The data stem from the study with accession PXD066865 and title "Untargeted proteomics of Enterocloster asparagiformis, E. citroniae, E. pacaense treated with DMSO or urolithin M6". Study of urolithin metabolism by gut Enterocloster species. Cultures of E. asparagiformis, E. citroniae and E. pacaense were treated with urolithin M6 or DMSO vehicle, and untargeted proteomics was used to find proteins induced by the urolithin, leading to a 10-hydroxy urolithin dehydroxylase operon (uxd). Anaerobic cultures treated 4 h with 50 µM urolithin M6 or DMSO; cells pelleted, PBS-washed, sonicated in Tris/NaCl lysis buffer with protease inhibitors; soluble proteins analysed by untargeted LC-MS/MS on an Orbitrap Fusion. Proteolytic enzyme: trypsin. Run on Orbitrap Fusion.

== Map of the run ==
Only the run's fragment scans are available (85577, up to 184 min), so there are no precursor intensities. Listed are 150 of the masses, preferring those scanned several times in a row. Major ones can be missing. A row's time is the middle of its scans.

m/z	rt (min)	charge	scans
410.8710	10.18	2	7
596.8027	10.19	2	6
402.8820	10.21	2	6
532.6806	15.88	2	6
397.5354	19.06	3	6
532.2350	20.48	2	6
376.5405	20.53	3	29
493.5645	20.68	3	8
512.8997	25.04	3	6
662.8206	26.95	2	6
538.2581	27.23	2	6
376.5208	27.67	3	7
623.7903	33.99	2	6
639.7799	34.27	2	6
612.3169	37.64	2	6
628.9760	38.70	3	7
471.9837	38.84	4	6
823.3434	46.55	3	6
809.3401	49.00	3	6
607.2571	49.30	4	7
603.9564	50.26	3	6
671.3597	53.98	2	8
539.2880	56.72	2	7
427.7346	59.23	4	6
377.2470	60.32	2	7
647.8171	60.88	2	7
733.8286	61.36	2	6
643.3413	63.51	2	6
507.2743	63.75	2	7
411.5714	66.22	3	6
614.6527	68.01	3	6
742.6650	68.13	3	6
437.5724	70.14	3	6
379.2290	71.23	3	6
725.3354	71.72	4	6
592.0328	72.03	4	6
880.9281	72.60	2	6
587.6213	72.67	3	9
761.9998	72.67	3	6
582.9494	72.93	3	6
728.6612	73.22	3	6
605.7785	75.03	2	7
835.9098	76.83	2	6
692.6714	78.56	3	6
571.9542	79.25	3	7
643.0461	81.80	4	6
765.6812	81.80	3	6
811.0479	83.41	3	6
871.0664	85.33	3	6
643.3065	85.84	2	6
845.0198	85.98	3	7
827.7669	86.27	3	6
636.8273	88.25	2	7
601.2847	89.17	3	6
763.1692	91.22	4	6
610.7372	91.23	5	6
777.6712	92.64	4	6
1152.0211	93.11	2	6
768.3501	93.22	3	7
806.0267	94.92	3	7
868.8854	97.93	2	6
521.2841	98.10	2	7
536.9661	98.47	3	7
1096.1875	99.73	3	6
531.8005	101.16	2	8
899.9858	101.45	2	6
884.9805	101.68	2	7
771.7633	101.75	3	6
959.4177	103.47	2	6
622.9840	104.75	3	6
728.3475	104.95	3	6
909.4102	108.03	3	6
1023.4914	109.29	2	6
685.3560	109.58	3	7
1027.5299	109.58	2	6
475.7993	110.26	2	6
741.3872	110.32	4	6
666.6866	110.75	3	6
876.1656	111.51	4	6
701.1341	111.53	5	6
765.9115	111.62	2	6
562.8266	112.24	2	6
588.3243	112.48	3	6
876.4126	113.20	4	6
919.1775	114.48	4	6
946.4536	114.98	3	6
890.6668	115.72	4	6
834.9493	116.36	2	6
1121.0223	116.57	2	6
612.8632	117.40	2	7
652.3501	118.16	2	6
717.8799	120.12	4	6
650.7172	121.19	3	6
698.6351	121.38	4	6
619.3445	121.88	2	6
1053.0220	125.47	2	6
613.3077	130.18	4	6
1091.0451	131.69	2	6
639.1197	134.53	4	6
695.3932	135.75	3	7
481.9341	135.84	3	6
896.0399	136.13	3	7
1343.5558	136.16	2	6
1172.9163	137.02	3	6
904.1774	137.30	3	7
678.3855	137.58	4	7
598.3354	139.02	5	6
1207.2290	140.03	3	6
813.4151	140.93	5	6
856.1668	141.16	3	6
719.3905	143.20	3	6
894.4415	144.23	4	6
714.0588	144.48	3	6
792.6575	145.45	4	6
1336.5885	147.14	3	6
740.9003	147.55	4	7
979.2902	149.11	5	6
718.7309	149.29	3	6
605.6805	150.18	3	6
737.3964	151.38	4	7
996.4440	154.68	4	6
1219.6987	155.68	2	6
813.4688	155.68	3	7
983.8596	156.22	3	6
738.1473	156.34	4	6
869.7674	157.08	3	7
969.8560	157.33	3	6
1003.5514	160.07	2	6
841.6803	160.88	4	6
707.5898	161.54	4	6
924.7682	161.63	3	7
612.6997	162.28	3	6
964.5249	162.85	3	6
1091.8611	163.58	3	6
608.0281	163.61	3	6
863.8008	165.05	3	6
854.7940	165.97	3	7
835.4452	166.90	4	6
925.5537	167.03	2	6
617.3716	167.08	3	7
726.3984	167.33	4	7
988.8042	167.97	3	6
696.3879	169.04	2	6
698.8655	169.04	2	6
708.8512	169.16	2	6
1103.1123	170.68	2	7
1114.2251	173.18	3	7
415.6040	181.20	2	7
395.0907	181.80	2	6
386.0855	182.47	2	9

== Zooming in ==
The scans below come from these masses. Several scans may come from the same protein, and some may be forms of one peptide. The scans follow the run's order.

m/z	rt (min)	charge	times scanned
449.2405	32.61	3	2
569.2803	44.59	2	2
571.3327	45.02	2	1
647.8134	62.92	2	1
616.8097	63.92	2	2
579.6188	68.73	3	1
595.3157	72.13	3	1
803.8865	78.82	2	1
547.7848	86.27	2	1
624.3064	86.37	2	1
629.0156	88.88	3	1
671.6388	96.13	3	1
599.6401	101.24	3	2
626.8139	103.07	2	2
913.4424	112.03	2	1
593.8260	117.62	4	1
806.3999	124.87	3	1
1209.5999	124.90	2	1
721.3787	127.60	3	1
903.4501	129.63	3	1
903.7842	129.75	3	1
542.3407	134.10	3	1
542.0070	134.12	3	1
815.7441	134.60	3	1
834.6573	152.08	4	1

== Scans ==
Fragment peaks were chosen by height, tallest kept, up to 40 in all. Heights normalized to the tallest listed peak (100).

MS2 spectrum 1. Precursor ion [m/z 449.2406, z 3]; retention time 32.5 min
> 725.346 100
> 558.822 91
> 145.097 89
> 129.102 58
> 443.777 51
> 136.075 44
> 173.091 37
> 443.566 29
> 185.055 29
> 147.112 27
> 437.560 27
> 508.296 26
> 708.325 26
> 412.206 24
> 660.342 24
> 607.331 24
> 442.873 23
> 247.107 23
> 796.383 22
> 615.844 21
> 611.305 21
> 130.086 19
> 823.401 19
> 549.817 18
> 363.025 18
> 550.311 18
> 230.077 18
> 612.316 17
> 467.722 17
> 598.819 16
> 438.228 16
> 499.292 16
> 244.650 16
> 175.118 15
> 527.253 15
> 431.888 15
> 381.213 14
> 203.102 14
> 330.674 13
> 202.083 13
Peaks accounted for: y(1) +K (147.11), y(7) 2+ (443.78), y(8) 2+ +E (508.30), y(9) 2+ +T (558.82), y(10) 2+ +N (615.84), b(2) +DN (230.08), y(1)-H2O (129.10), y(1)-NH3 (130.09), y(8)-H2O 2+ (499.29), y(9)-H2O 2+ (549.82), y(9)-NH3 2+ (550.31), y(10)-NH3 2+ (607.33), a(2) (202.08), precursor-NH3 3+ (443.57)
Match: DNTELRDKVQK
Conf.: very high, 99%

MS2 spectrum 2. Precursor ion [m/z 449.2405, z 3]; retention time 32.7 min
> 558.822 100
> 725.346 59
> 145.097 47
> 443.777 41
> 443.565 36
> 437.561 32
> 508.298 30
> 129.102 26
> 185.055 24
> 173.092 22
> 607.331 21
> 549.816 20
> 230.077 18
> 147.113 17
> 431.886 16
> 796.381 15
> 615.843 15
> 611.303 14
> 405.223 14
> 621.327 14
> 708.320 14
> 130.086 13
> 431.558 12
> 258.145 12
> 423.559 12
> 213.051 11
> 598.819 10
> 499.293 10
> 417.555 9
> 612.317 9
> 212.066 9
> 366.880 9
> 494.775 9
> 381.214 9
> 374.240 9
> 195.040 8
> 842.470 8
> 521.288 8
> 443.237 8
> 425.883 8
The same precursor as scan 1 and at about the same time. The peaks in common include that scan's b(2), y(1), y(7) 2+, y(8) 2+, y(9) 2+ and y(10) 2+.
Peaks accounted for: y(1) +K (147.11), y(3) +VQ (374.24), y(7) 2+ (443.78), y(8) 2+ +E (508.30), y(9) 2+ +T (558.82), y(10) 2+ +N (615.84), b(2) +DN (230.08), y(1)-H2O (129.10), y(1)-NH3 (130.09), y(2)-NH3 (258.15), y(8)-H2O 2+ (499.29), y(9)-H2O 2+ (549.82), y(10)-NH3 2+ (607.33), b(2)-H2O (212.07), b(2)-NH3 (213.05), precursor-H2O 3+ (443.24), precursor-NH3 3+ (443.57)
Match: DNTELRDKVQK
Conf.: very high, 99%

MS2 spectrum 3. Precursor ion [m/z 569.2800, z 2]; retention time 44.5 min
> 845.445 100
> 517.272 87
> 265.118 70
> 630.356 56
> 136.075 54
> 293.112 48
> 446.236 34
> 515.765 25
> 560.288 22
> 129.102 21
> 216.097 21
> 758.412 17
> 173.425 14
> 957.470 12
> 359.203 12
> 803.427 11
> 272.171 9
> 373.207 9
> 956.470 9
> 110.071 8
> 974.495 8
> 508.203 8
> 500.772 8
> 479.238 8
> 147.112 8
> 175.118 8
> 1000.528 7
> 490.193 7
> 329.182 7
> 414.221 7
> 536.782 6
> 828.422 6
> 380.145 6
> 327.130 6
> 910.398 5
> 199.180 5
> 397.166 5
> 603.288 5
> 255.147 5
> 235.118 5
Peaks accounted for: y(1) +R (175.12), y(2) +P (272.17), y(3) +S (359.20), y(4) +S (446.24), y(5) +A (517.27), y(6) +I (630.36), y(7) +Q (758.41), y(8) +S (845.45), y(9) +E (974.50), b(2) +YE (293.11), b(3) +S (380.15), b(4) +Q (508.20), y(2)-NH3 (255.15), y(8)-NH3 (828.42), y(8)-H2O 2+ (414.22), y(9)-H2O (956.47), y(9)-NH3 (957.47), y(9)-NH3 2+ (479.24), b(4)-H2O (490.19), a(2) (265.12), int. SQ (216.10), int. SQI (329.18), imm Y (136.08)
Match: YESQIASSPR
Conf.: very high, 99%

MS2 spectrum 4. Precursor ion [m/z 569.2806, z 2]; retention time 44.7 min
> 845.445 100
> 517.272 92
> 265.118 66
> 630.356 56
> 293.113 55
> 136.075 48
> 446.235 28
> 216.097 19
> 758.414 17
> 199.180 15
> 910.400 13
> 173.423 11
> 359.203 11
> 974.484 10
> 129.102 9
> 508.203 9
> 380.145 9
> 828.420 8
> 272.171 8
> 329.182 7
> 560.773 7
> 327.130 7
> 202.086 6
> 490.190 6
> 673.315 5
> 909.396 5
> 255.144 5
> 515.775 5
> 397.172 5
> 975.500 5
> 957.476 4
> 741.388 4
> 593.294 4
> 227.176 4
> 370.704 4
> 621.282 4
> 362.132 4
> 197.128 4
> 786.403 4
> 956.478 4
The same precursor as scan 3 and at about the same time. Recurring here: that scan's y(2), y(3), y(4), y(5), y(6), y(7), y(8) and y(9).
Peaks accounted for: y(2) +PR (272.17), y(3) +S (359.20), y(4) +S (446.24), y(5) +A (517.27), y(6) +I (630.36), y(7) +Q (758.41), y(8) +S (845.45), y(9) +E (974.48), b(2) +YE (293.11), b(3) +S (380.15), b(4) +Q (508.20), b(5) +I (621.28), y(2)-NH3 (255.14), y(7)-NH3 (741.39), y(7)-H2O 2+ (370.70), y(8)-NH3 (828.42), y(9)-H2O (956.48), b(3)-H2O (362.13), b(4)-H2O (490.19), a(2) (265.12), a(5) (593.29), int. SQ (216.10), int. SQI (329.18), imm Y (136.08), y(9)-H2O isotope (957.48)
Match: YESQIASSPR
Conf.: very high, 99%

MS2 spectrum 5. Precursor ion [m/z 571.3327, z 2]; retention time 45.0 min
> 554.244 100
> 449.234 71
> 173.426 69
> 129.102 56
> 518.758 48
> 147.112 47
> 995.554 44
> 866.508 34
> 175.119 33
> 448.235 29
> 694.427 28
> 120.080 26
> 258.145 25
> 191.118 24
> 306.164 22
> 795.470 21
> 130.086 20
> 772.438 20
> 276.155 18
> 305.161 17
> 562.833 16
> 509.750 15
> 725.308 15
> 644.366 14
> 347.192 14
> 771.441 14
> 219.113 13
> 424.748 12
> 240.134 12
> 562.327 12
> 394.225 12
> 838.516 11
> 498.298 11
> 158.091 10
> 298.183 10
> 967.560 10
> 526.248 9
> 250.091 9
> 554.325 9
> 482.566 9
Peaks accounted for: y(1) +K (147.11), y(2) +E (276.16), y(3) +A (347.19), y(4) +T (448.24), y(6) +PV (644.37), b(4) (498.30), b(5) 2+ +P (298.18), b(6) +V (694.43), b(7) +T (795.47), b(8) +A (866.51), b(9) +E (995.55), y(1)-H2O (129.10), y(1)-NH3 (130.09), y(2)-H2O (258.15), b(8)-H2O 2+ (424.75), a(8) (838.52), a(9) (967.56), precursor-H2O 2+ (562.33), precursor-H2O 2+ isotope (562.83)
Match: VRELPVTAEK
Conf.: very high, 99%

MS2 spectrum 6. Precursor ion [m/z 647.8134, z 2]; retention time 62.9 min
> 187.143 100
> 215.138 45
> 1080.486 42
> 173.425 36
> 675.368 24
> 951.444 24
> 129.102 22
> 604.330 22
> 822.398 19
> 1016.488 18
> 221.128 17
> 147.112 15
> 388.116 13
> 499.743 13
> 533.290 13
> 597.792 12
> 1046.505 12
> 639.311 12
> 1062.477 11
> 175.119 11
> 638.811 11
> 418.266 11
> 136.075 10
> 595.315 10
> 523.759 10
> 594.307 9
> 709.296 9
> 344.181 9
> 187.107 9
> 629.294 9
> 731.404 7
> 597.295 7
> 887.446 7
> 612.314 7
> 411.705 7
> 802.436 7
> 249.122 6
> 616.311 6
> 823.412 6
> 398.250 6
Peaks accounted for: y(1) +K (147.11), y(4) +GTL (418.27), y(5) +D (533.29), y(6) +A (604.33), y(7) +A (675.37), y(8) +M[Oxidation] (822.40), y(8) 2+ (411.71), y(9) +E (951.44), y(10) +E (1080.49), y(11) 2+ +L (597.30), b(2) +TL (215.14), b(3) +E (344.18), y(1)-H2O (129.10), y(9)-CH4SO (887.45), y(10)-CH4SO (1016.49), y(10)-H2O (1062.48), a(2) (187.14), precursor-H2O 2+ (638.81), precursor-H2O 2+ isotope (639.31)
Match: TLEEM[Oxidation]AADGTLK
Conf.: very high, 99%

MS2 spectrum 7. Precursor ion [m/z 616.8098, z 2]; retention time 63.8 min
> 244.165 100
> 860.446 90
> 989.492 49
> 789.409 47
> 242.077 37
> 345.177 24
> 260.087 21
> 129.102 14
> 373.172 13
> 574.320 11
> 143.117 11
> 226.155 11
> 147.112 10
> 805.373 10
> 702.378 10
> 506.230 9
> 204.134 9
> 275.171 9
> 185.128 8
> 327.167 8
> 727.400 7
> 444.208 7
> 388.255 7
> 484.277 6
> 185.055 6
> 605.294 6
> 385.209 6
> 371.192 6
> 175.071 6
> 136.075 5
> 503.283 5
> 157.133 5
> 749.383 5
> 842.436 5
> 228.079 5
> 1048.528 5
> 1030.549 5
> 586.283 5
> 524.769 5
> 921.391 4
Peaks accounted for: y(1) +K (147.11), y(2) +G (204.13), y(3) +A (275.17), y(4) +L (388.26), y(5) +D (503.28), y(6) +A (574.32), y(7) +Q (702.38), y(8) +S (789.41), y(9) +A (860.45), y(11) +GI (1030.55), b(3) +DSG (260.09), b(4) +I (373.17), b(5) +A (444.21), y(1)-H2O (129.10), y(9)-H2O (842.44), b(2)-H2O (185.06), b(3)-H2O (242.08), a(2) (175.07), a(4) (345.18), int. ADLA (371.19)
Match: DSGIASQADLAGK
Conf.: very high, 99%
Apparently also in the isolation window: LAAEVKDFDPK (2+), giving b(2) (185.13), y(2) (244.17), b(4) (385.21), b(5) (484.28), b(7) (727.40), y(6) (749.38), b(9) (989.49), y(9) (1048.53)

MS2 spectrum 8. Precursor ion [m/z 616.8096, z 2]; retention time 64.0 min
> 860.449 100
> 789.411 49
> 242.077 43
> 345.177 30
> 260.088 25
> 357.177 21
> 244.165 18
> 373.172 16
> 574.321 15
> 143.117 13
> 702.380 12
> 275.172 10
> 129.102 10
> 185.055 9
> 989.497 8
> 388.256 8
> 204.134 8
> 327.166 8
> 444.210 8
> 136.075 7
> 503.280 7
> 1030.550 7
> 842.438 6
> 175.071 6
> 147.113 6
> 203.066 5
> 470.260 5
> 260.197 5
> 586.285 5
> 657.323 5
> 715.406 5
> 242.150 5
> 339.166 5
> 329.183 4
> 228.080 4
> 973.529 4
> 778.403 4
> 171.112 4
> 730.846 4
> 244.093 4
The same precursor as scan 7 and at about the same time. Shared peaks include that scan's y(3), y(4), y(5), y(6), y(7), y(8), y(9) and y(11).
Peaks accounted for: y(1) +K (147.11), y(2) +G (204.13), y(3) +A (275.17), y(4) +L (388.26), y(5) +D (503.28), y(6) +A (574.32), y(7) +Q (702.38), y(8) +S (789.41), y(9) +A (860.45), y(10) +I (973.53), y(11) +G (1030.55), b(2) +DS (203.07), b(3) +G (260.09), b(4) +I (373.17), b(5) +A (444.21), y(1)-H2O (129.10), y(9)-H2O (842.44), b(2)-H2O (185.06), b(3)-H2O (242.08), a(2) (175.07), a(4) (345.18), int. GI-CO (143.12), int. GI (171.11), int. GIA (242.15), int. SGIA (329.18), int. DLAG (357.18)
Match: DSGIASQADLAGK
Conf.: very high, 99%

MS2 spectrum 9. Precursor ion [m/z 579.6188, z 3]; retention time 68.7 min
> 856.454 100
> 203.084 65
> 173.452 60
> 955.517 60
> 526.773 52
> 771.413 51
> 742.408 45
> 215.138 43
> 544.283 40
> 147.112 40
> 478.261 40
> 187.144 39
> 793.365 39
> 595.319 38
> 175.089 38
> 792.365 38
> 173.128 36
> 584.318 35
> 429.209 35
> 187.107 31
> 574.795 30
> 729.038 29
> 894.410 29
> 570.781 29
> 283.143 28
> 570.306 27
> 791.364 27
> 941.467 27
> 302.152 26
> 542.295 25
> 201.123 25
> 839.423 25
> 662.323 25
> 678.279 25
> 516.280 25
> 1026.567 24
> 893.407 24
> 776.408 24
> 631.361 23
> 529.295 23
Peaks accounted for: no ion series assigned
Match: not identified

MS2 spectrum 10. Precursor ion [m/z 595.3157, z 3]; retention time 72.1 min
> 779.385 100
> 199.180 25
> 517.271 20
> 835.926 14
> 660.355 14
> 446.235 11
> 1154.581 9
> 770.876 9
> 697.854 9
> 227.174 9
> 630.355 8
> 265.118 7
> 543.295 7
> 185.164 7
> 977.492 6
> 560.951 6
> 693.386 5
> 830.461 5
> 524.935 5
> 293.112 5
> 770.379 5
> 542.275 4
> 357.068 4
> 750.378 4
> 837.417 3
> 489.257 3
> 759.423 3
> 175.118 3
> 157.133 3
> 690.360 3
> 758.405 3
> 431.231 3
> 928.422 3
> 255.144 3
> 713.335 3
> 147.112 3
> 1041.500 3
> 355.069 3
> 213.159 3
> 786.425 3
Against scan 4, this peptide measures about 646.38 Da heavier. Shared peaks include scan 4's y(4), y(5) and y(6). Shifted by that mass: scan 4's b(4) to 1154.58 (b(9) here).
Peaks accounted for: y(1) +R (175.12), y(4) +SSP (446.24), y(5) +A (517.27), y(6) +I (630.36), y(12) 2+ (697.85), y(13) 2+ +Y (779.39), y(14) 2+ +I (835.93), b(2) +II (227.17), b(9) (1154.58), y(2)-NH3 (255.14), y(13)-H2O 2+ (770.38), y(13)-NH3 2+ (770.88), a(2) (199.18), int. YT (265.12), int. YE (293.11)
Match: IIYTRYESQIASSPR
Conf.: very high, 99%

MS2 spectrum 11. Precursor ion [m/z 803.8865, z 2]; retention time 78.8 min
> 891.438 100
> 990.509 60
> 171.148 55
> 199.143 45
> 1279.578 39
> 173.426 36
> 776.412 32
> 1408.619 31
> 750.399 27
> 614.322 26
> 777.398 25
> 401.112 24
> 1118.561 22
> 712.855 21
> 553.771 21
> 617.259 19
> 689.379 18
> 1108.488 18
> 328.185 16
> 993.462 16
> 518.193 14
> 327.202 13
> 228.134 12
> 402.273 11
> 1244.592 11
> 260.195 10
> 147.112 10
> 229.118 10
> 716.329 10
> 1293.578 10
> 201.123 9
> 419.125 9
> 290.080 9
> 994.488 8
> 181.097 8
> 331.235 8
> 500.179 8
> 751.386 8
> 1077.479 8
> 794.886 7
Peaks accounted for: y(1) +K (147.11), y(2) +L (260.20), y(3) +A (331.24), y(4) +A (402.27), y(7) +SAE (689.38), y(8) +S (776.41), y(9) +D (891.44), y(10) +V (990.51), y(11) +Q (1118.56), y(12) +C[+58.0055] (1279.58), y(13) +E (1408.62), b(2) +VV (199.14), b(3) +E (328.19), b(5) +C[+58.0055]Q (617.26), b(6) +V (716.33), a(2) (171.15), precursor-H2O 2+ (794.89), int. VE-CO (201.12), int. QV (228.13), int. VE (229.12), int. C[+58.0055]Q (290.08), int. EC[+58.0055]Q-H2O (401.11), int. EC[+58.0055]Q (419.13), int. VEC[+58.0055]Q (518.19)
Match: VVEC[+58.0055]QVDSSAEAALK
Conf.: high, 90%

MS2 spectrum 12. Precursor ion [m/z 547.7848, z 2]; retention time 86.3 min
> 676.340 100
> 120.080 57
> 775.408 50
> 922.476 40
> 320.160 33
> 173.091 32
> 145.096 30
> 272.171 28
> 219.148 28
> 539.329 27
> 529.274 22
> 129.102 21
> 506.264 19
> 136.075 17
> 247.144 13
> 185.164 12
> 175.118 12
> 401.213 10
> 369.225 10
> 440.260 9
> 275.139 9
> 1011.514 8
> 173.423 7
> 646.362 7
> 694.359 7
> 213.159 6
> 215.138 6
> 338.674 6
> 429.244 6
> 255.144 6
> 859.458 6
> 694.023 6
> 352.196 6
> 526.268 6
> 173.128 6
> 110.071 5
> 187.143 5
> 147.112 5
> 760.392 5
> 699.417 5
Peaks accounted for: y(1) +R (175.12), y(2) +P (272.17), y(3) +E (401.21), y(4) +Q (529.27), y(5) +F (676.34), y(5) 2+ (338.67), y(6) +V (775.41), y(7) +F (922.48), b(2) +TA (173.09), b(3) +F (320.16), b(6) +VFQ (694.36), y(2)-NH3 (255.14), a(2) (145.10), int. FV-CO (219.15), int. FV (247.14), imm F (120.08)
Match: TAFVFQEPR
Conf.: very high, 99%

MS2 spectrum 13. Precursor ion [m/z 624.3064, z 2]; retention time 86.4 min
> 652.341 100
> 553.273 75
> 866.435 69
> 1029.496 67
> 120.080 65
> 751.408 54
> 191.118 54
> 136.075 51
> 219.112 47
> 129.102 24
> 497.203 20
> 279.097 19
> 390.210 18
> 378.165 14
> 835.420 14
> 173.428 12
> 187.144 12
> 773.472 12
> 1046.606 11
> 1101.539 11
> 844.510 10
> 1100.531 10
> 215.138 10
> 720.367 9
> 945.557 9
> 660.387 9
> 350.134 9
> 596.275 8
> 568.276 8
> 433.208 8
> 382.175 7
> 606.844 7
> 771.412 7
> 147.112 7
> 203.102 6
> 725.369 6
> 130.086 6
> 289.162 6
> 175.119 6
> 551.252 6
Peaks accounted for: y(1) +R (175.12), y(2) +N (289.16), y(3) +T (390.21), y(4) +Y (553.27), y(5) +V (652.34), y(6) +V (751.41), y(7) +D (866.44), y(8) +Y (1029.50), y(9) +A (1100.53), b(2) +FA (219.11), b(3) +Y (382.18), b(4) +D (497.20), b(5) +V (596.28), a(2) (191.12), a(5) (568.28), int. YD (279.10), int. AYD (350.13), int. YDV (378.17), imm F (120.08), imm Y (136.08), y(9) isotope (1101.54)
Match: FAYDVVYTNR
Conf.: very high, 99%
Apparently also in the isolation window: TTTTALTGEILK (2+), giving y(1) (147.11), b(2) (203.10), y(7) (773.47), y(8) (844.51), y(9) (945.56), y(10) (1046.61)

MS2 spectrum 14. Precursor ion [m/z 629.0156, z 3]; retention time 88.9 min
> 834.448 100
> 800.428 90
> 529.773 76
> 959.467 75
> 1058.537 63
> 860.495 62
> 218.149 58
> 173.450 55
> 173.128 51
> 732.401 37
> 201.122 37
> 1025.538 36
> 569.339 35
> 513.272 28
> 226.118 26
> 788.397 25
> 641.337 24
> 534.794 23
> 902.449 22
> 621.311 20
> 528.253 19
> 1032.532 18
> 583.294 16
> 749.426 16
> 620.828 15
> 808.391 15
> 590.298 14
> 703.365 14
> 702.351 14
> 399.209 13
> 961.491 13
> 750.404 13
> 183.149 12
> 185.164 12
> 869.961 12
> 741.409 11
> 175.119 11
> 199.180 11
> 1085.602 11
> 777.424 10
Peaks accounted for: y(2) +AK (218.15), y(7) (800.43), y(9) +PQ (1025.54), y(9) 2+ (513.27), b(5) (569.34), b(6) +Y (732.40), b(7) +K (860.50), b(9) +PQ (1085.60), b(14) 2+ (834.45), b(15) 2+ +A (869.96), y(2)-NH3 (201.12), b(9)-NH3 2+ (534.79), int. PQ (226.12)
Match: RLGLEYKPQPIAWDAK
Conf.: very high, 99%

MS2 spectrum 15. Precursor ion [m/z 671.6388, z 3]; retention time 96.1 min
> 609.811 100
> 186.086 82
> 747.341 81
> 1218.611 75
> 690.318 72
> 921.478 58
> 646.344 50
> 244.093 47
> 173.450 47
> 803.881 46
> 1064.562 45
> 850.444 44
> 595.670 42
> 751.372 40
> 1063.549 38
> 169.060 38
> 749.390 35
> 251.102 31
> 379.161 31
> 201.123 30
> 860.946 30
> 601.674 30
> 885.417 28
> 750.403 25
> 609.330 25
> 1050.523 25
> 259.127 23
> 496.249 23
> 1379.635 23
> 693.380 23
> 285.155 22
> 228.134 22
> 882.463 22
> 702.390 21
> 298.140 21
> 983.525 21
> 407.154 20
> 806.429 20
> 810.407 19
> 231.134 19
Peaks accounted for: y(6) (751.37), y(8) +GL (921.48), y(9) +E (1050.52), y(11) +PA (1218.61), y(11) 2+ (609.81), y(12) +C[+58.0055] (1379.64), y(12) 2+ (690.32), y(13) 2+ +N (747.34), y(14) 2+ +L (803.88), y(15) 2+ +Y (885.42), b(3) +GAD (244.09), b(4) +Y (407.15), a(4) (379.16), int. LN (228.13), int. PAE (298.14)
Match: GADYLNC[+58.0055]PAEGLEFDGKR
Conf.: high, 90%

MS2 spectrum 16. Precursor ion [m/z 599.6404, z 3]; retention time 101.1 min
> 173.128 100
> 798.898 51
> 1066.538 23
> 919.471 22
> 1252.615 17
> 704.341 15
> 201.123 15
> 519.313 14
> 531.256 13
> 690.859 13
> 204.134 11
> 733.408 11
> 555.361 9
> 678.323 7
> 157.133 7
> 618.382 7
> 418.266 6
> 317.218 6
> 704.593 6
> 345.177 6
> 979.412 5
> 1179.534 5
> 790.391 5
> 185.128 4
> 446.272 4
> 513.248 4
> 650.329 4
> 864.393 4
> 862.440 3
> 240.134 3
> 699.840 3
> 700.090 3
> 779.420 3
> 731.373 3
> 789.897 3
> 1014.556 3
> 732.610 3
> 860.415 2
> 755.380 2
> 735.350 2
Peaks accounted for: y(2) +GK (204.13), y(3) +I (317.22), y(4) +T (418.27), y(5) +T (519.31), y(6) +V (618.38), y(7) +D (733.41), y(9) +GE (919.47), y(10) +F (1066.54), y(11) +W (1252.62), y(12) 2+ +K (690.86), y(13) 2+ +E (755.38), y(14) 2+ +S (798.90), b(2) +SI (201.12), b(6) (731.37), b(10) (1179.53), y(14)-H2O 2+ (789.90), y(14)-NH3 2+ (790.39), a(2) (173.13), int. SEK (345.18), int. SEKW (531.26)
Match: SISEKWFGEDVTTIGK
Conf.: very high, 99%

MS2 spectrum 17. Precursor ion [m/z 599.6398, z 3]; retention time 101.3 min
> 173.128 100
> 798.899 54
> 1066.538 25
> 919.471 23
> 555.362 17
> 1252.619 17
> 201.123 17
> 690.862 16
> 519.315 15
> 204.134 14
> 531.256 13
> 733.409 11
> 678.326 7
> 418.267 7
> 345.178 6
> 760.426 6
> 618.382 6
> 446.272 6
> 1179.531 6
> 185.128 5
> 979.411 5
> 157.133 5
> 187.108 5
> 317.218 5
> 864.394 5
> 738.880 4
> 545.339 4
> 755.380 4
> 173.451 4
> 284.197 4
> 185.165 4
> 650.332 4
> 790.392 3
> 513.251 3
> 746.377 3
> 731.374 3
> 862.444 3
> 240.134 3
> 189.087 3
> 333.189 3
The same precursor as scan 16 and at about the same time. The peaks in common include scan 16's y(6), y(7), y(9), y(10), y(11), y(12) 2+, y(13) 2+ and y(14) 2+.
Peaks accounted for: y(2) +GK (204.13), y(3) +I (317.22), y(4) +T (418.27), y(5) +T (519.32), y(6) +V (618.38), y(7) +D (733.41), y(8) +E (862.44), y(9) +G (919.47), y(10) +F (1066.54), y(11) +W (1252.62), y(12) 2+ +K (690.86), y(13) 2+ +E (755.38), y(14) 2+ +S (798.90), b(2) +SI (201.12), b(6) (731.37), b(10) (1179.53), y(2)-NH3 (187.11), y(13)-H2O 2+ (746.38), y(14)-NH3 2+ (790.39), a(2) (173.13), int. SEK (345.18), int. SEKW (531.26)
Match: SISEKWFGEDVTTIGK
Conf.: very high, 99%

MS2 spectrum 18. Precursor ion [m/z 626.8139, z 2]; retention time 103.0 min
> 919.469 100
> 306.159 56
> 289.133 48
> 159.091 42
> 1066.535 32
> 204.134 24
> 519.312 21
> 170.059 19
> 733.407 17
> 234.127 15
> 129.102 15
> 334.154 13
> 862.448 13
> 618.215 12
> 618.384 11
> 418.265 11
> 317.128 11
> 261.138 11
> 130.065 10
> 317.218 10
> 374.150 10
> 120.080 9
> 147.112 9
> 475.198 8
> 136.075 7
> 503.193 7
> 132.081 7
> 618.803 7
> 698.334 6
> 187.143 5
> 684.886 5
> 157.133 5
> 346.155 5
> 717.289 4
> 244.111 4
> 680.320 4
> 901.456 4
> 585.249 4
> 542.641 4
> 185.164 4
Relative to scan 17, the neutral mass is about 544.28 Da lighter. The peaks in common include that scan's y(3), y(4), y(5), y(6), y(7), y(8), y(9) and y(10).
Peaks accounted for: y(1) +K (147.11), y(2) +G (204.13), y(3) +I (317.22), y(4) +T (418.27), y(5) +T (519.31), y(6) +V (618.38), y(7) +D (733.41), y(8) +E (862.45), y(9) +G (919.47), y(10) +F (1066.54), b(2) +WF (334.15), y(1)-H2O (129.10), y(9)-H2O (901.46), a(2) (306.16), imm F (120.08), imm W (159.09)
Match: WFGEDVTTIGK
Conf.: very high, 99%

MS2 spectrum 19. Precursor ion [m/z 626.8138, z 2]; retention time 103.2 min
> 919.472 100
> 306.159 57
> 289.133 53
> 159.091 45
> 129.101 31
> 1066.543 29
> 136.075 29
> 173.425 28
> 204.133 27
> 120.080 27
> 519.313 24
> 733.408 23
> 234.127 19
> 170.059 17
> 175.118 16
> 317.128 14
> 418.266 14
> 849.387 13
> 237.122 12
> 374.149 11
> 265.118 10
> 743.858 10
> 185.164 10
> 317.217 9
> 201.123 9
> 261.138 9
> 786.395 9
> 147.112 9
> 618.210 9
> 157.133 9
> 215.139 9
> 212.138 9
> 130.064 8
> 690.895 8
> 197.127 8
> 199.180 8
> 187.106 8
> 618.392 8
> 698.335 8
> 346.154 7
Same precursor as scan 18 and at about the same time. Shared peaks include scan 18's y(1), y(2), y(3), y(4), y(5), y(7), y(9) and y(10).
Peaks accounted for: y(1) +K (147.11), y(2) +G (204.13), y(3) +I (317.22), y(4) +T (418.27), y(5) +T (519.31), y(7) +DV (733.41), y(9) +GE (919.47), y(10) +F (1066.54), y(1)-H2O (129.10), y(2)-NH3 (187.11), a(2) (306.16), int. TI-H2O (197.13), int. VT (201.12), int. TI (215.14), imm F (120.08), imm W (159.09)
Match: WFGEDVTTIGK
Conf.: very high, 99%

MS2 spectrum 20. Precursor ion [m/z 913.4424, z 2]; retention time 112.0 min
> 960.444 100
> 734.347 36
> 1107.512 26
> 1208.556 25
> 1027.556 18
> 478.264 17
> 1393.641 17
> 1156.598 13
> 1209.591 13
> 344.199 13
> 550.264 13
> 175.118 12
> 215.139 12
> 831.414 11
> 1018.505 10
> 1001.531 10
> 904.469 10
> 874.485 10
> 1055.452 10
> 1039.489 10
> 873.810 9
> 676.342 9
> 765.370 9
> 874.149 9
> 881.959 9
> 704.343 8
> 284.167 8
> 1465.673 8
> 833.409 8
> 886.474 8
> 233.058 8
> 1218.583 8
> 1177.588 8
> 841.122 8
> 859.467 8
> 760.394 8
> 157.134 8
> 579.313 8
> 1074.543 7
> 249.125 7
Peaks accounted for: y(1) +R (175.12), y(4) +PYD (550.26), y(6) +PS (734.35), y(8) +PE (960.44), y(9) +F (1107.51), y(10) +T (1208.56), y(12) +GQ (1393.64), b(2) +FT (249.13), b(3)-H2O (344.20), int. TL (215.14)
Match: FTLAGQTFPEPSPYDR
Conf.: very high, 99%

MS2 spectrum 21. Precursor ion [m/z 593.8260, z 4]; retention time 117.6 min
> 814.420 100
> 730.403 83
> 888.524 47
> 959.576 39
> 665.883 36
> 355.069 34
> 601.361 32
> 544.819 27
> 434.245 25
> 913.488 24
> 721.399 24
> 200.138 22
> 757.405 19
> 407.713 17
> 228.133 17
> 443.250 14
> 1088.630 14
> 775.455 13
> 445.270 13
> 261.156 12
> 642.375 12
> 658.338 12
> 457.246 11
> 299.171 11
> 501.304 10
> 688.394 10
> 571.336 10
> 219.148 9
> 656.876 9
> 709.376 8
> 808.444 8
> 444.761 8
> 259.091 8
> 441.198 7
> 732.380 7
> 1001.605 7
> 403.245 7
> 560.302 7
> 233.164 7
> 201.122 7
Peaks accounted for: y(2) +NK (261.16), y(4) +IA (445.27), y(5) +D (560.30), y(6) +K (688.39), y(8) +SL (888.52), y(8) 2+ (444.76), y(9) +I (1001.61), y(9) 2+ (501.30), y(10) +S (1088.63), y(10) 2+ (544.82), y(11) 2+ +L (601.36), y(12) 2+ +E (665.88), y(13) 2+ +E (730.40), y(15) 2+ +GV (808.44), y(20) 3+ (709.38), b(3) +VFR (403.25), b(5) +PA (571.34), b(6) +A (642.38), b(7) +D (757.41), b(8) +G (814.42), b(8) 2+ (407.71), b(9) +V (913.49), b(9) 2+ (457.25), y(12)-H2O 2+ (656.88), y(13)-H2O 2+ (721.40), a(2) (219.15), int. LS (201.12), int. EE (259.09), int. IAN (299.17), int. ELSI (443.25)
Match: VFRPAADGVEELSISLKDIANK
Conf.: very high, 99%

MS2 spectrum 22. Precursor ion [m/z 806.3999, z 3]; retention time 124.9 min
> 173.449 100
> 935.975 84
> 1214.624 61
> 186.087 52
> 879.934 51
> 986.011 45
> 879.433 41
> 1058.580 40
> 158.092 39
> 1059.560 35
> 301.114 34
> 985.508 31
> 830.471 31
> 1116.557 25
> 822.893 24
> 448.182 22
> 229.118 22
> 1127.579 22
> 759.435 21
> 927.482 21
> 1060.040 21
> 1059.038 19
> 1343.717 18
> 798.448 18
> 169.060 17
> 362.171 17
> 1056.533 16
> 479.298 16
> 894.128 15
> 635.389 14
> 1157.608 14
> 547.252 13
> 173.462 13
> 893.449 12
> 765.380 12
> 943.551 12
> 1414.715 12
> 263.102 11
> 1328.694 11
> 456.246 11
Peaks accounted for: y(4) (479.30), y(6) +GV (635.39), y(7) +Y (798.45), y(8) +E (927.48), y(9) +E (1056.53), y(10) +A (1127.58), y(13) +SLS (1414.72), y(14) 2+ +D (765.38), y(15) 2+ +D (822.89), y(16) 2+ +L (879.43), y(17) 2+ +I (935.98), y(18) 2+ +V (985.51), y(19) 2+ +F (1059.04), y(20) 2+ +D (1116.56), b(2) +NA (186.09), b(3) +D (301.11), b(4) +F (448.18), b(5) +V (547.25), b(2)-NH3 (169.06), a(2) (158.09), int. LD (229.12), int. DF (263.10), int. DFV (362.17), y(16) 2+ isotope (879.93), y(18) 2+ isotope (986.01)
Match: NADFVILDDSLSAEEYGVGFKK
Conf.: very high, 99%

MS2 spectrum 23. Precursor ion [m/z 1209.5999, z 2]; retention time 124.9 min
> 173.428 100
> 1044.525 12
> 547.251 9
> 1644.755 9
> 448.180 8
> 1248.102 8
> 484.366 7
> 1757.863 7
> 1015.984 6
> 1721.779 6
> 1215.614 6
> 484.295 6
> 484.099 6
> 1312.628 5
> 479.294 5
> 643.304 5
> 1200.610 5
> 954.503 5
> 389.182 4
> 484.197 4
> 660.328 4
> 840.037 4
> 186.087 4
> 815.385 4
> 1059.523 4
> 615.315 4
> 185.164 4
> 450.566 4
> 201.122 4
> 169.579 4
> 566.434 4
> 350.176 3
Peaks accounted for: y(4) (479.29), y(15) (1644.76), y(16) +L (1757.86), b(2) +NA (186.09), b(4) +DF (448.18), b(5) +V (547.25), b(6) +I (660.33), b(6)-NH3 (643.30)
Match: NADFVILDDSLSAEEYGVGFKK picked at isotope +1
Conf.: high, 90%

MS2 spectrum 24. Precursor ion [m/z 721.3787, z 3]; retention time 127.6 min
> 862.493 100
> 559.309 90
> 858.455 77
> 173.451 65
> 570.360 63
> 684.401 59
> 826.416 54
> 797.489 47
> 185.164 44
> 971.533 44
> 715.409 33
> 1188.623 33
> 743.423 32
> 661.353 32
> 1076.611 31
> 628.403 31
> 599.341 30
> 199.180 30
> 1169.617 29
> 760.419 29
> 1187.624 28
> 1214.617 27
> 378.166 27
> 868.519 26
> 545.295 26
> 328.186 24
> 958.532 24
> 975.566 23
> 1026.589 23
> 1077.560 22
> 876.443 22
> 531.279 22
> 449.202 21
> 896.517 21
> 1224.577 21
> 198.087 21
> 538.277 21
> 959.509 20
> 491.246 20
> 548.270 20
Peaks accounted for: y(5) (570.36), y(6) +N (684.40), y(7) +L (797.49), y(8) +A (868.52), y(10) +GT (1026.59), y(11) +C[+58.0055] (1187.62), b(3) +LVD (328.19), b(4) +Y (491.25), b(6) +VA (661.35), b(7) +V (760.42), a(2) (185.16), int. VDY (378.17), int. DYVA (449.20), y(11) isotope (1188.62)
Match: LVDYVAVVDC[+58.0055]GTALNPNLVK picked at isotope +1
Conf.: high, 90%

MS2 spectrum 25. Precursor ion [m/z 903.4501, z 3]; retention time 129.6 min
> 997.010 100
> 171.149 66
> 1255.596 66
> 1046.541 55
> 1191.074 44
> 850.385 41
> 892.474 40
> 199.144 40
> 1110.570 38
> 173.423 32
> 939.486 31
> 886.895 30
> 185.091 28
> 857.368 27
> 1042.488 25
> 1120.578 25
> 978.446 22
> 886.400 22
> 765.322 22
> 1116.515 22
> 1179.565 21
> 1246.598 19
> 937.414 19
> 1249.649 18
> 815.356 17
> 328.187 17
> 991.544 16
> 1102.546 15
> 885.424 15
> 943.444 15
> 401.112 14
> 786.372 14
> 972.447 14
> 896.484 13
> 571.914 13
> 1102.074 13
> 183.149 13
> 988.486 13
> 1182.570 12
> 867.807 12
Peaks accounted for: y(8) (892.47), y(9) +V (991.54), y(10) +E (1120.58), y(18) 2+ (939.49), y(19) 2+ +D (997.01), y(20) 2+ +V (1046.54), y(21) 2+ +Q (1110.57), y(22) 2+ +C[+58.0055] (1191.07), y(23) 2+ +E (1255.60), b(2) +VV (199.14), b(3) +E (328.19), y(19)-NH3 2+ (988.49), y(22)-NH3 2+ (1182.57), y(23)-H2O 2+ (1246.60), b(15)-NH3 2+ (786.37), b(16)-H2O 2+ (850.39), a(2) (171.15)
Match: VVEC[+58.0055]QVDSSAEAALKEVPDLTATFK
Conf.: high, 90%

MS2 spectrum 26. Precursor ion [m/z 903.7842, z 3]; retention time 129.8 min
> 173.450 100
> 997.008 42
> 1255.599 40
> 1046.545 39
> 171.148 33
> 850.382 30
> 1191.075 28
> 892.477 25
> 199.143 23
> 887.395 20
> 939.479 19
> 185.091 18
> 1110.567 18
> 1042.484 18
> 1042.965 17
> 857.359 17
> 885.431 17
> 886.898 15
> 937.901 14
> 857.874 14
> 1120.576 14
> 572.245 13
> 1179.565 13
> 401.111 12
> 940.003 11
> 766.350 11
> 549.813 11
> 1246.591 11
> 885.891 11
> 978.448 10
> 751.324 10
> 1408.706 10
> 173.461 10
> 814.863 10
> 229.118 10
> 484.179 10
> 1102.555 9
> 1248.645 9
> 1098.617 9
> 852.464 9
Peaks accounted for: y(8) (892.48), y(10) +EV (1120.58), y(16) 2+ (852.46), y(18) 2+ +SS (939.48), y(19) 2+ +D (997.01), y(20) 2+ +V (1046.55), y(21) 2+ +Q (1110.57), y(22) 2+ +C[+58.0055] (1191.08), y(23) 2+ +E (1255.60), b(2) +VV (199.14), y(23)-H2O 2+ (1246.59), b(16)-H2O 2+ (850.38), a(2) (171.15), int. VE (229.12)
Match: VVEC[+58.0055]QVDSSAEAALKEVPDLTATFK picked at isotope +1
Conf.: high, 90%

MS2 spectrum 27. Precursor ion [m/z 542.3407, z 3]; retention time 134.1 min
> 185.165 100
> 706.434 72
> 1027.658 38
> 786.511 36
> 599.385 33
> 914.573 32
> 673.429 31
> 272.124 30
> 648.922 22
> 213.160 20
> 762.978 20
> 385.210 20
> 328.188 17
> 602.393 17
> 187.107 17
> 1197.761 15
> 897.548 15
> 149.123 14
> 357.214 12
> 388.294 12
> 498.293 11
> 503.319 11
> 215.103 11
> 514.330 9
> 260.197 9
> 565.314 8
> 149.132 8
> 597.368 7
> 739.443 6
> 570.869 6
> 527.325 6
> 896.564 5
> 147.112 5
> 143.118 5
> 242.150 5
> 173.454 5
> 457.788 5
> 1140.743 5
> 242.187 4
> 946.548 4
Peaks accounted for: y(1) +K (147.11), y(2) +L (260.20), y(3) +K (388.29), y(4) +D (503.32), y(5) +V (602.39), y(6) +A (673.43), y(7) +L (786.51), y(8) +Q (914.57), y(8) 2+ (457.79), y(9) +L (1027.66), y(9) 2+ (514.33), y(10) +L (1140.74), y(10) 2+ (570.87), y(11) +G (1197.76), y(11) 2+ (599.39), y(12) 2+ +V (648.92), y(13) 2+ +D (706.43), y(14) 2+ +I (762.98), b(2) +VI (213.16), b(3) +D (328.19), b(6) +VGL (597.37), b(14) 2+ (739.44), y(2)-H2O (242.19), y(8)-H2O (896.56), y(8)-NH3 (897.55), a(2) (185.17), int. DV-CO (187.11), int. DV (215.10), int. LQ (242.15), int. DVG (272.12), int. DKL (357.21), int. IDVG (385.21)
Match: VIDVGLLQLAVDKLK picked at isotope +1
Conf.: very high, 99%

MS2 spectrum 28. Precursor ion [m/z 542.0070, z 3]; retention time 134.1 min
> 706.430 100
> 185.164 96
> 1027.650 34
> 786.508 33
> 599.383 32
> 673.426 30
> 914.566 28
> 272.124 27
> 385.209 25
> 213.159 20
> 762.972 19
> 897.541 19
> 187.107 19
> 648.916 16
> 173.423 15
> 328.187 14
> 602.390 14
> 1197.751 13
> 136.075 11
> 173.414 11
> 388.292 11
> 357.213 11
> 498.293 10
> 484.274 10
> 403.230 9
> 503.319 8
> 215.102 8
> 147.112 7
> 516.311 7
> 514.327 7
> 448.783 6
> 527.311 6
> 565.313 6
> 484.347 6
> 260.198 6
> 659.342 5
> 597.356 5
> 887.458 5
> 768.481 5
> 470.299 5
Peaks accounted for: y(1) +K (147.11), y(2) +L (260.20), y(3) +K (388.29), y(4) +D (503.32), y(5) +V (602.39), y(6) +A (673.43), y(7) +L (786.51), y(8) +Q (914.57), y(9) +L (1027.65), y(9) 2+ (514.33), y(11) +GL (1197.75), y(11) 2+ (599.38), y(12) 2+ +V (648.92), y(13) 2+ +D (706.43), y(14) 2+ +I (762.97), b(2) +VI (213.16), b(3) +D (328.19), b(5) +VG (484.27), b(6) +L (597.36), y(8)-NH3 (897.54), y(8)-H2O 2+ (448.78), a(2) (185.16), int. DV-CO (187.11), int. DV (215.10), int. DVG (272.12), int. DKL (357.21), int. IDVG (385.21)
Match: VIDVGLLQLAVDKLK
Conf.: very high, 99%

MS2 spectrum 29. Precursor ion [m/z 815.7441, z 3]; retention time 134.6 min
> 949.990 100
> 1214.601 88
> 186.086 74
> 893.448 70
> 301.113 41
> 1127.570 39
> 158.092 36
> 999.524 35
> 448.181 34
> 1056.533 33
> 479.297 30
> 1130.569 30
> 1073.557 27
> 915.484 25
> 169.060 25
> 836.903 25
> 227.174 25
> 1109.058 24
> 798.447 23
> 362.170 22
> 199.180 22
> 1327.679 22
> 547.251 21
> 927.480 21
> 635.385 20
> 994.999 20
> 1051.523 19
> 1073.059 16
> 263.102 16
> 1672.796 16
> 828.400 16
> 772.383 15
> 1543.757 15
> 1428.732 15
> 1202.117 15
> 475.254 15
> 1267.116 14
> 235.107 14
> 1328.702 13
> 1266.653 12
Peaks accounted for: y(4) (479.30), y(6) +GV (635.39), y(7) +Y (798.45), y(9) +EE (1056.53), y(10) +A (1127.57), y(11) +S (1214.60), y(12) +L (1327.68), y(13) +T (1428.73), y(14) +D (1543.76), y(14) 2+ (772.38), y(15) +E (1672.80), y(15) 2+ (836.90), y(16) 2+ +L (893.45), y(17) 2+ +I (949.99), y(18) 2+ +V (999.52), y(19) 2+ +F (1073.06), y(20) 2+ +D (1130.57), b(2) +NA (186.09), b(3) +D (301.11), b(4) +F (448.18), b(5) +V (547.25), b(2)-NH3 (169.06), a(2) (158.09), int. IL-CO (199.18), int. IL (227.17), int. DF-CO (235.11), int. DF (263.10), int. DFV (362.17), int. DFVI (475.25), y(19) 2+ isotope (1073.56)
Match: NADFVILEDTLSAEEYGVGFKK
Conf.: very high, 99%

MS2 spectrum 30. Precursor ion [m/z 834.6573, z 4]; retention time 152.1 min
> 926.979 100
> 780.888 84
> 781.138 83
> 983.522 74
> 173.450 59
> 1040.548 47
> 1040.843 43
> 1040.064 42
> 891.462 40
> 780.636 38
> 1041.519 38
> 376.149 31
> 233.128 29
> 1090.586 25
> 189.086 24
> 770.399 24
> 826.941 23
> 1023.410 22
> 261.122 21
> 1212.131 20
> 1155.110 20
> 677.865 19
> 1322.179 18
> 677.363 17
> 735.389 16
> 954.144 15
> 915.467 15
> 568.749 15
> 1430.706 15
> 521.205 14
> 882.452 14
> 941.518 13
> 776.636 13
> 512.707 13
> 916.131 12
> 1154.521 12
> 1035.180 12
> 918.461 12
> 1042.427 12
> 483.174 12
Peaks accounted for: no ion series assigned
Match: no peptide assigned

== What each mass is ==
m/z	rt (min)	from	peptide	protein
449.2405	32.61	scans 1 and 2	DNTELRDKVQK	Amino acid ABC transporter substrate-binding protein (A0ABV1DH30)
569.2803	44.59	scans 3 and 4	YESQIASSPR	Aldehyde oxidase and xanthine dehydrogenase, molybdopterin binding domain protein (C0D7M5)
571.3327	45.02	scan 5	VRELPVTAEK	Aldehyde oxidase and xanthine dehydrogenase, molybdopterin binding domain protein (C0D7M5)
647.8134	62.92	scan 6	TLEEM[Oxidation]AADGTLK	Amino acid ABC transporter substrate-binding protein (A0ABV1DH30)
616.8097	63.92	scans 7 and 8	DSGIASQADLAGK	Amino acid ABC transporter substrate-binding protein (A0ABV1DH30)
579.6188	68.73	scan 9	no label	-
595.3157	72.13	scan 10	IIYTRYESQIASSPR	Aldehyde oxidase and xanthine dehydrogenase, molybdopterin binding domain protein (C0D7M5)
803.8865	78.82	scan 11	VVEC[+58.0055]QVDSSAEAALK	Amino acid ABC transporter substrate-binding protein (A0ABV1DH30)
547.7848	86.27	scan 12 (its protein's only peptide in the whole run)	TAFVFQEPR	ATP-binding cassette domain-containing protein (A0A3E2V6S5) (rests on one peptide)
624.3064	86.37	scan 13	FAYDVVYTNR	Aldehyde oxidase and xanthine dehydrogenase, molybdopterin binding domain protein (C0D7M5)
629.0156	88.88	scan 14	RLGLEYKPQPIAWDAK	Amino acid ABC transporter substrate-binding protein (A0ABV1DH30)
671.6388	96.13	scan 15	GADYLNC[+58.0055]PAEGLEFDGKR	Aldehyde oxidase and xanthine dehydrogenase, molybdopterin binding domain protein (C0D7M5)
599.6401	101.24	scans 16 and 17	SISEKWFGEDVTTIGK	Amino acid ABC transporter substrate-binding protein (A0ABV1DH30)
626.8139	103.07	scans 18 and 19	WFGEDVTTIGK	Amino acid ABC transporter substrate-binding protein (A0ABV1DH30)
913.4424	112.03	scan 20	FTLAGQTFPEPSPYDR	Aldehyde oxidase and xanthine dehydrogenase, molybdopterin binding domain protein (C0D7M5)
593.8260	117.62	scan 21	VFRPAADGVEELSISLKDIANK	Aldehyde oxidase and xanthine dehydrogenase, molybdopterin binding domain protein (C0D7M5)
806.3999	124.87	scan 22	NADFVILDDSLSAEEYGVGFKK	Amino acid ABC transporter substrate-binding protein (A0ABV1DH30)
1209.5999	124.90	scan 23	NADFVILDDSLSAEEYGVGFKK picked at isotope +1	Amino acid ABC transporter substrate-binding protein (A0ABV1DH30)
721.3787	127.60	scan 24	LVDYVAVVDC[+58.0055]GTALNPNLVK picked at isotope +1	Aldehyde oxidase and xanthine dehydrogenase, molybdopterin binding domain protein (C0D7M5)
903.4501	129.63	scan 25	VVEC[+58.0055]QVDSSAEAALKEVPDLTATFK	Amino acid ABC transporter substrate-binding protein (A0ABV1DH30)
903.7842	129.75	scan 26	VVEC[+58.0055]QVDSSAEAALKEVPDLTATFK picked at isotope +1	Amino acid ABC transporter substrate-binding protein (A0ABV1DH30)
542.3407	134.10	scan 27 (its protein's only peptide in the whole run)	VIDVGLLQLAVDKLK picked at isotope +1	DNA-binding FadR family transcriptional regulator (A0A3E2VE92) (rests on one peptide)
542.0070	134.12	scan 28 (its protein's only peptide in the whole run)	VIDVGLLQLAVDKLK	DNA-binding FadR family transcriptional regulator (A0A3E2VE92) (rests on one peptide)
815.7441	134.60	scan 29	NADFVILEDTLSAEEYGVGFKK	a variant or close relative of Amino acid ABC transporter substrate-binding protein (A0ABV1DH30)
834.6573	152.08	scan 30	no label	-

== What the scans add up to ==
- Scans 1, 2, 6, 7, 8, 11, 14, 16, 17, 18, 19, 22, 23, 25, 26 and 29: 10 peptides of Amino acid ABC transporter substrate-binding protein (WMQ36_28870, A0ABV1DH30, Enterocloster hominis) or of its close relatives.
- Scans 3, 4, 5, 10, 13, 15, 20, 21 and 24: 8 peptides of Aldehyde oxidase and xanthine dehydrogenase, molybdopterin binding domain protein (CLOSTASPAR_05272, C0D7M5, [Clostridium] asparagiforme). These scans cover residues 83-98, 287-301, 359-368, 564-603, 645-664 and 753-762 of its 770 residues.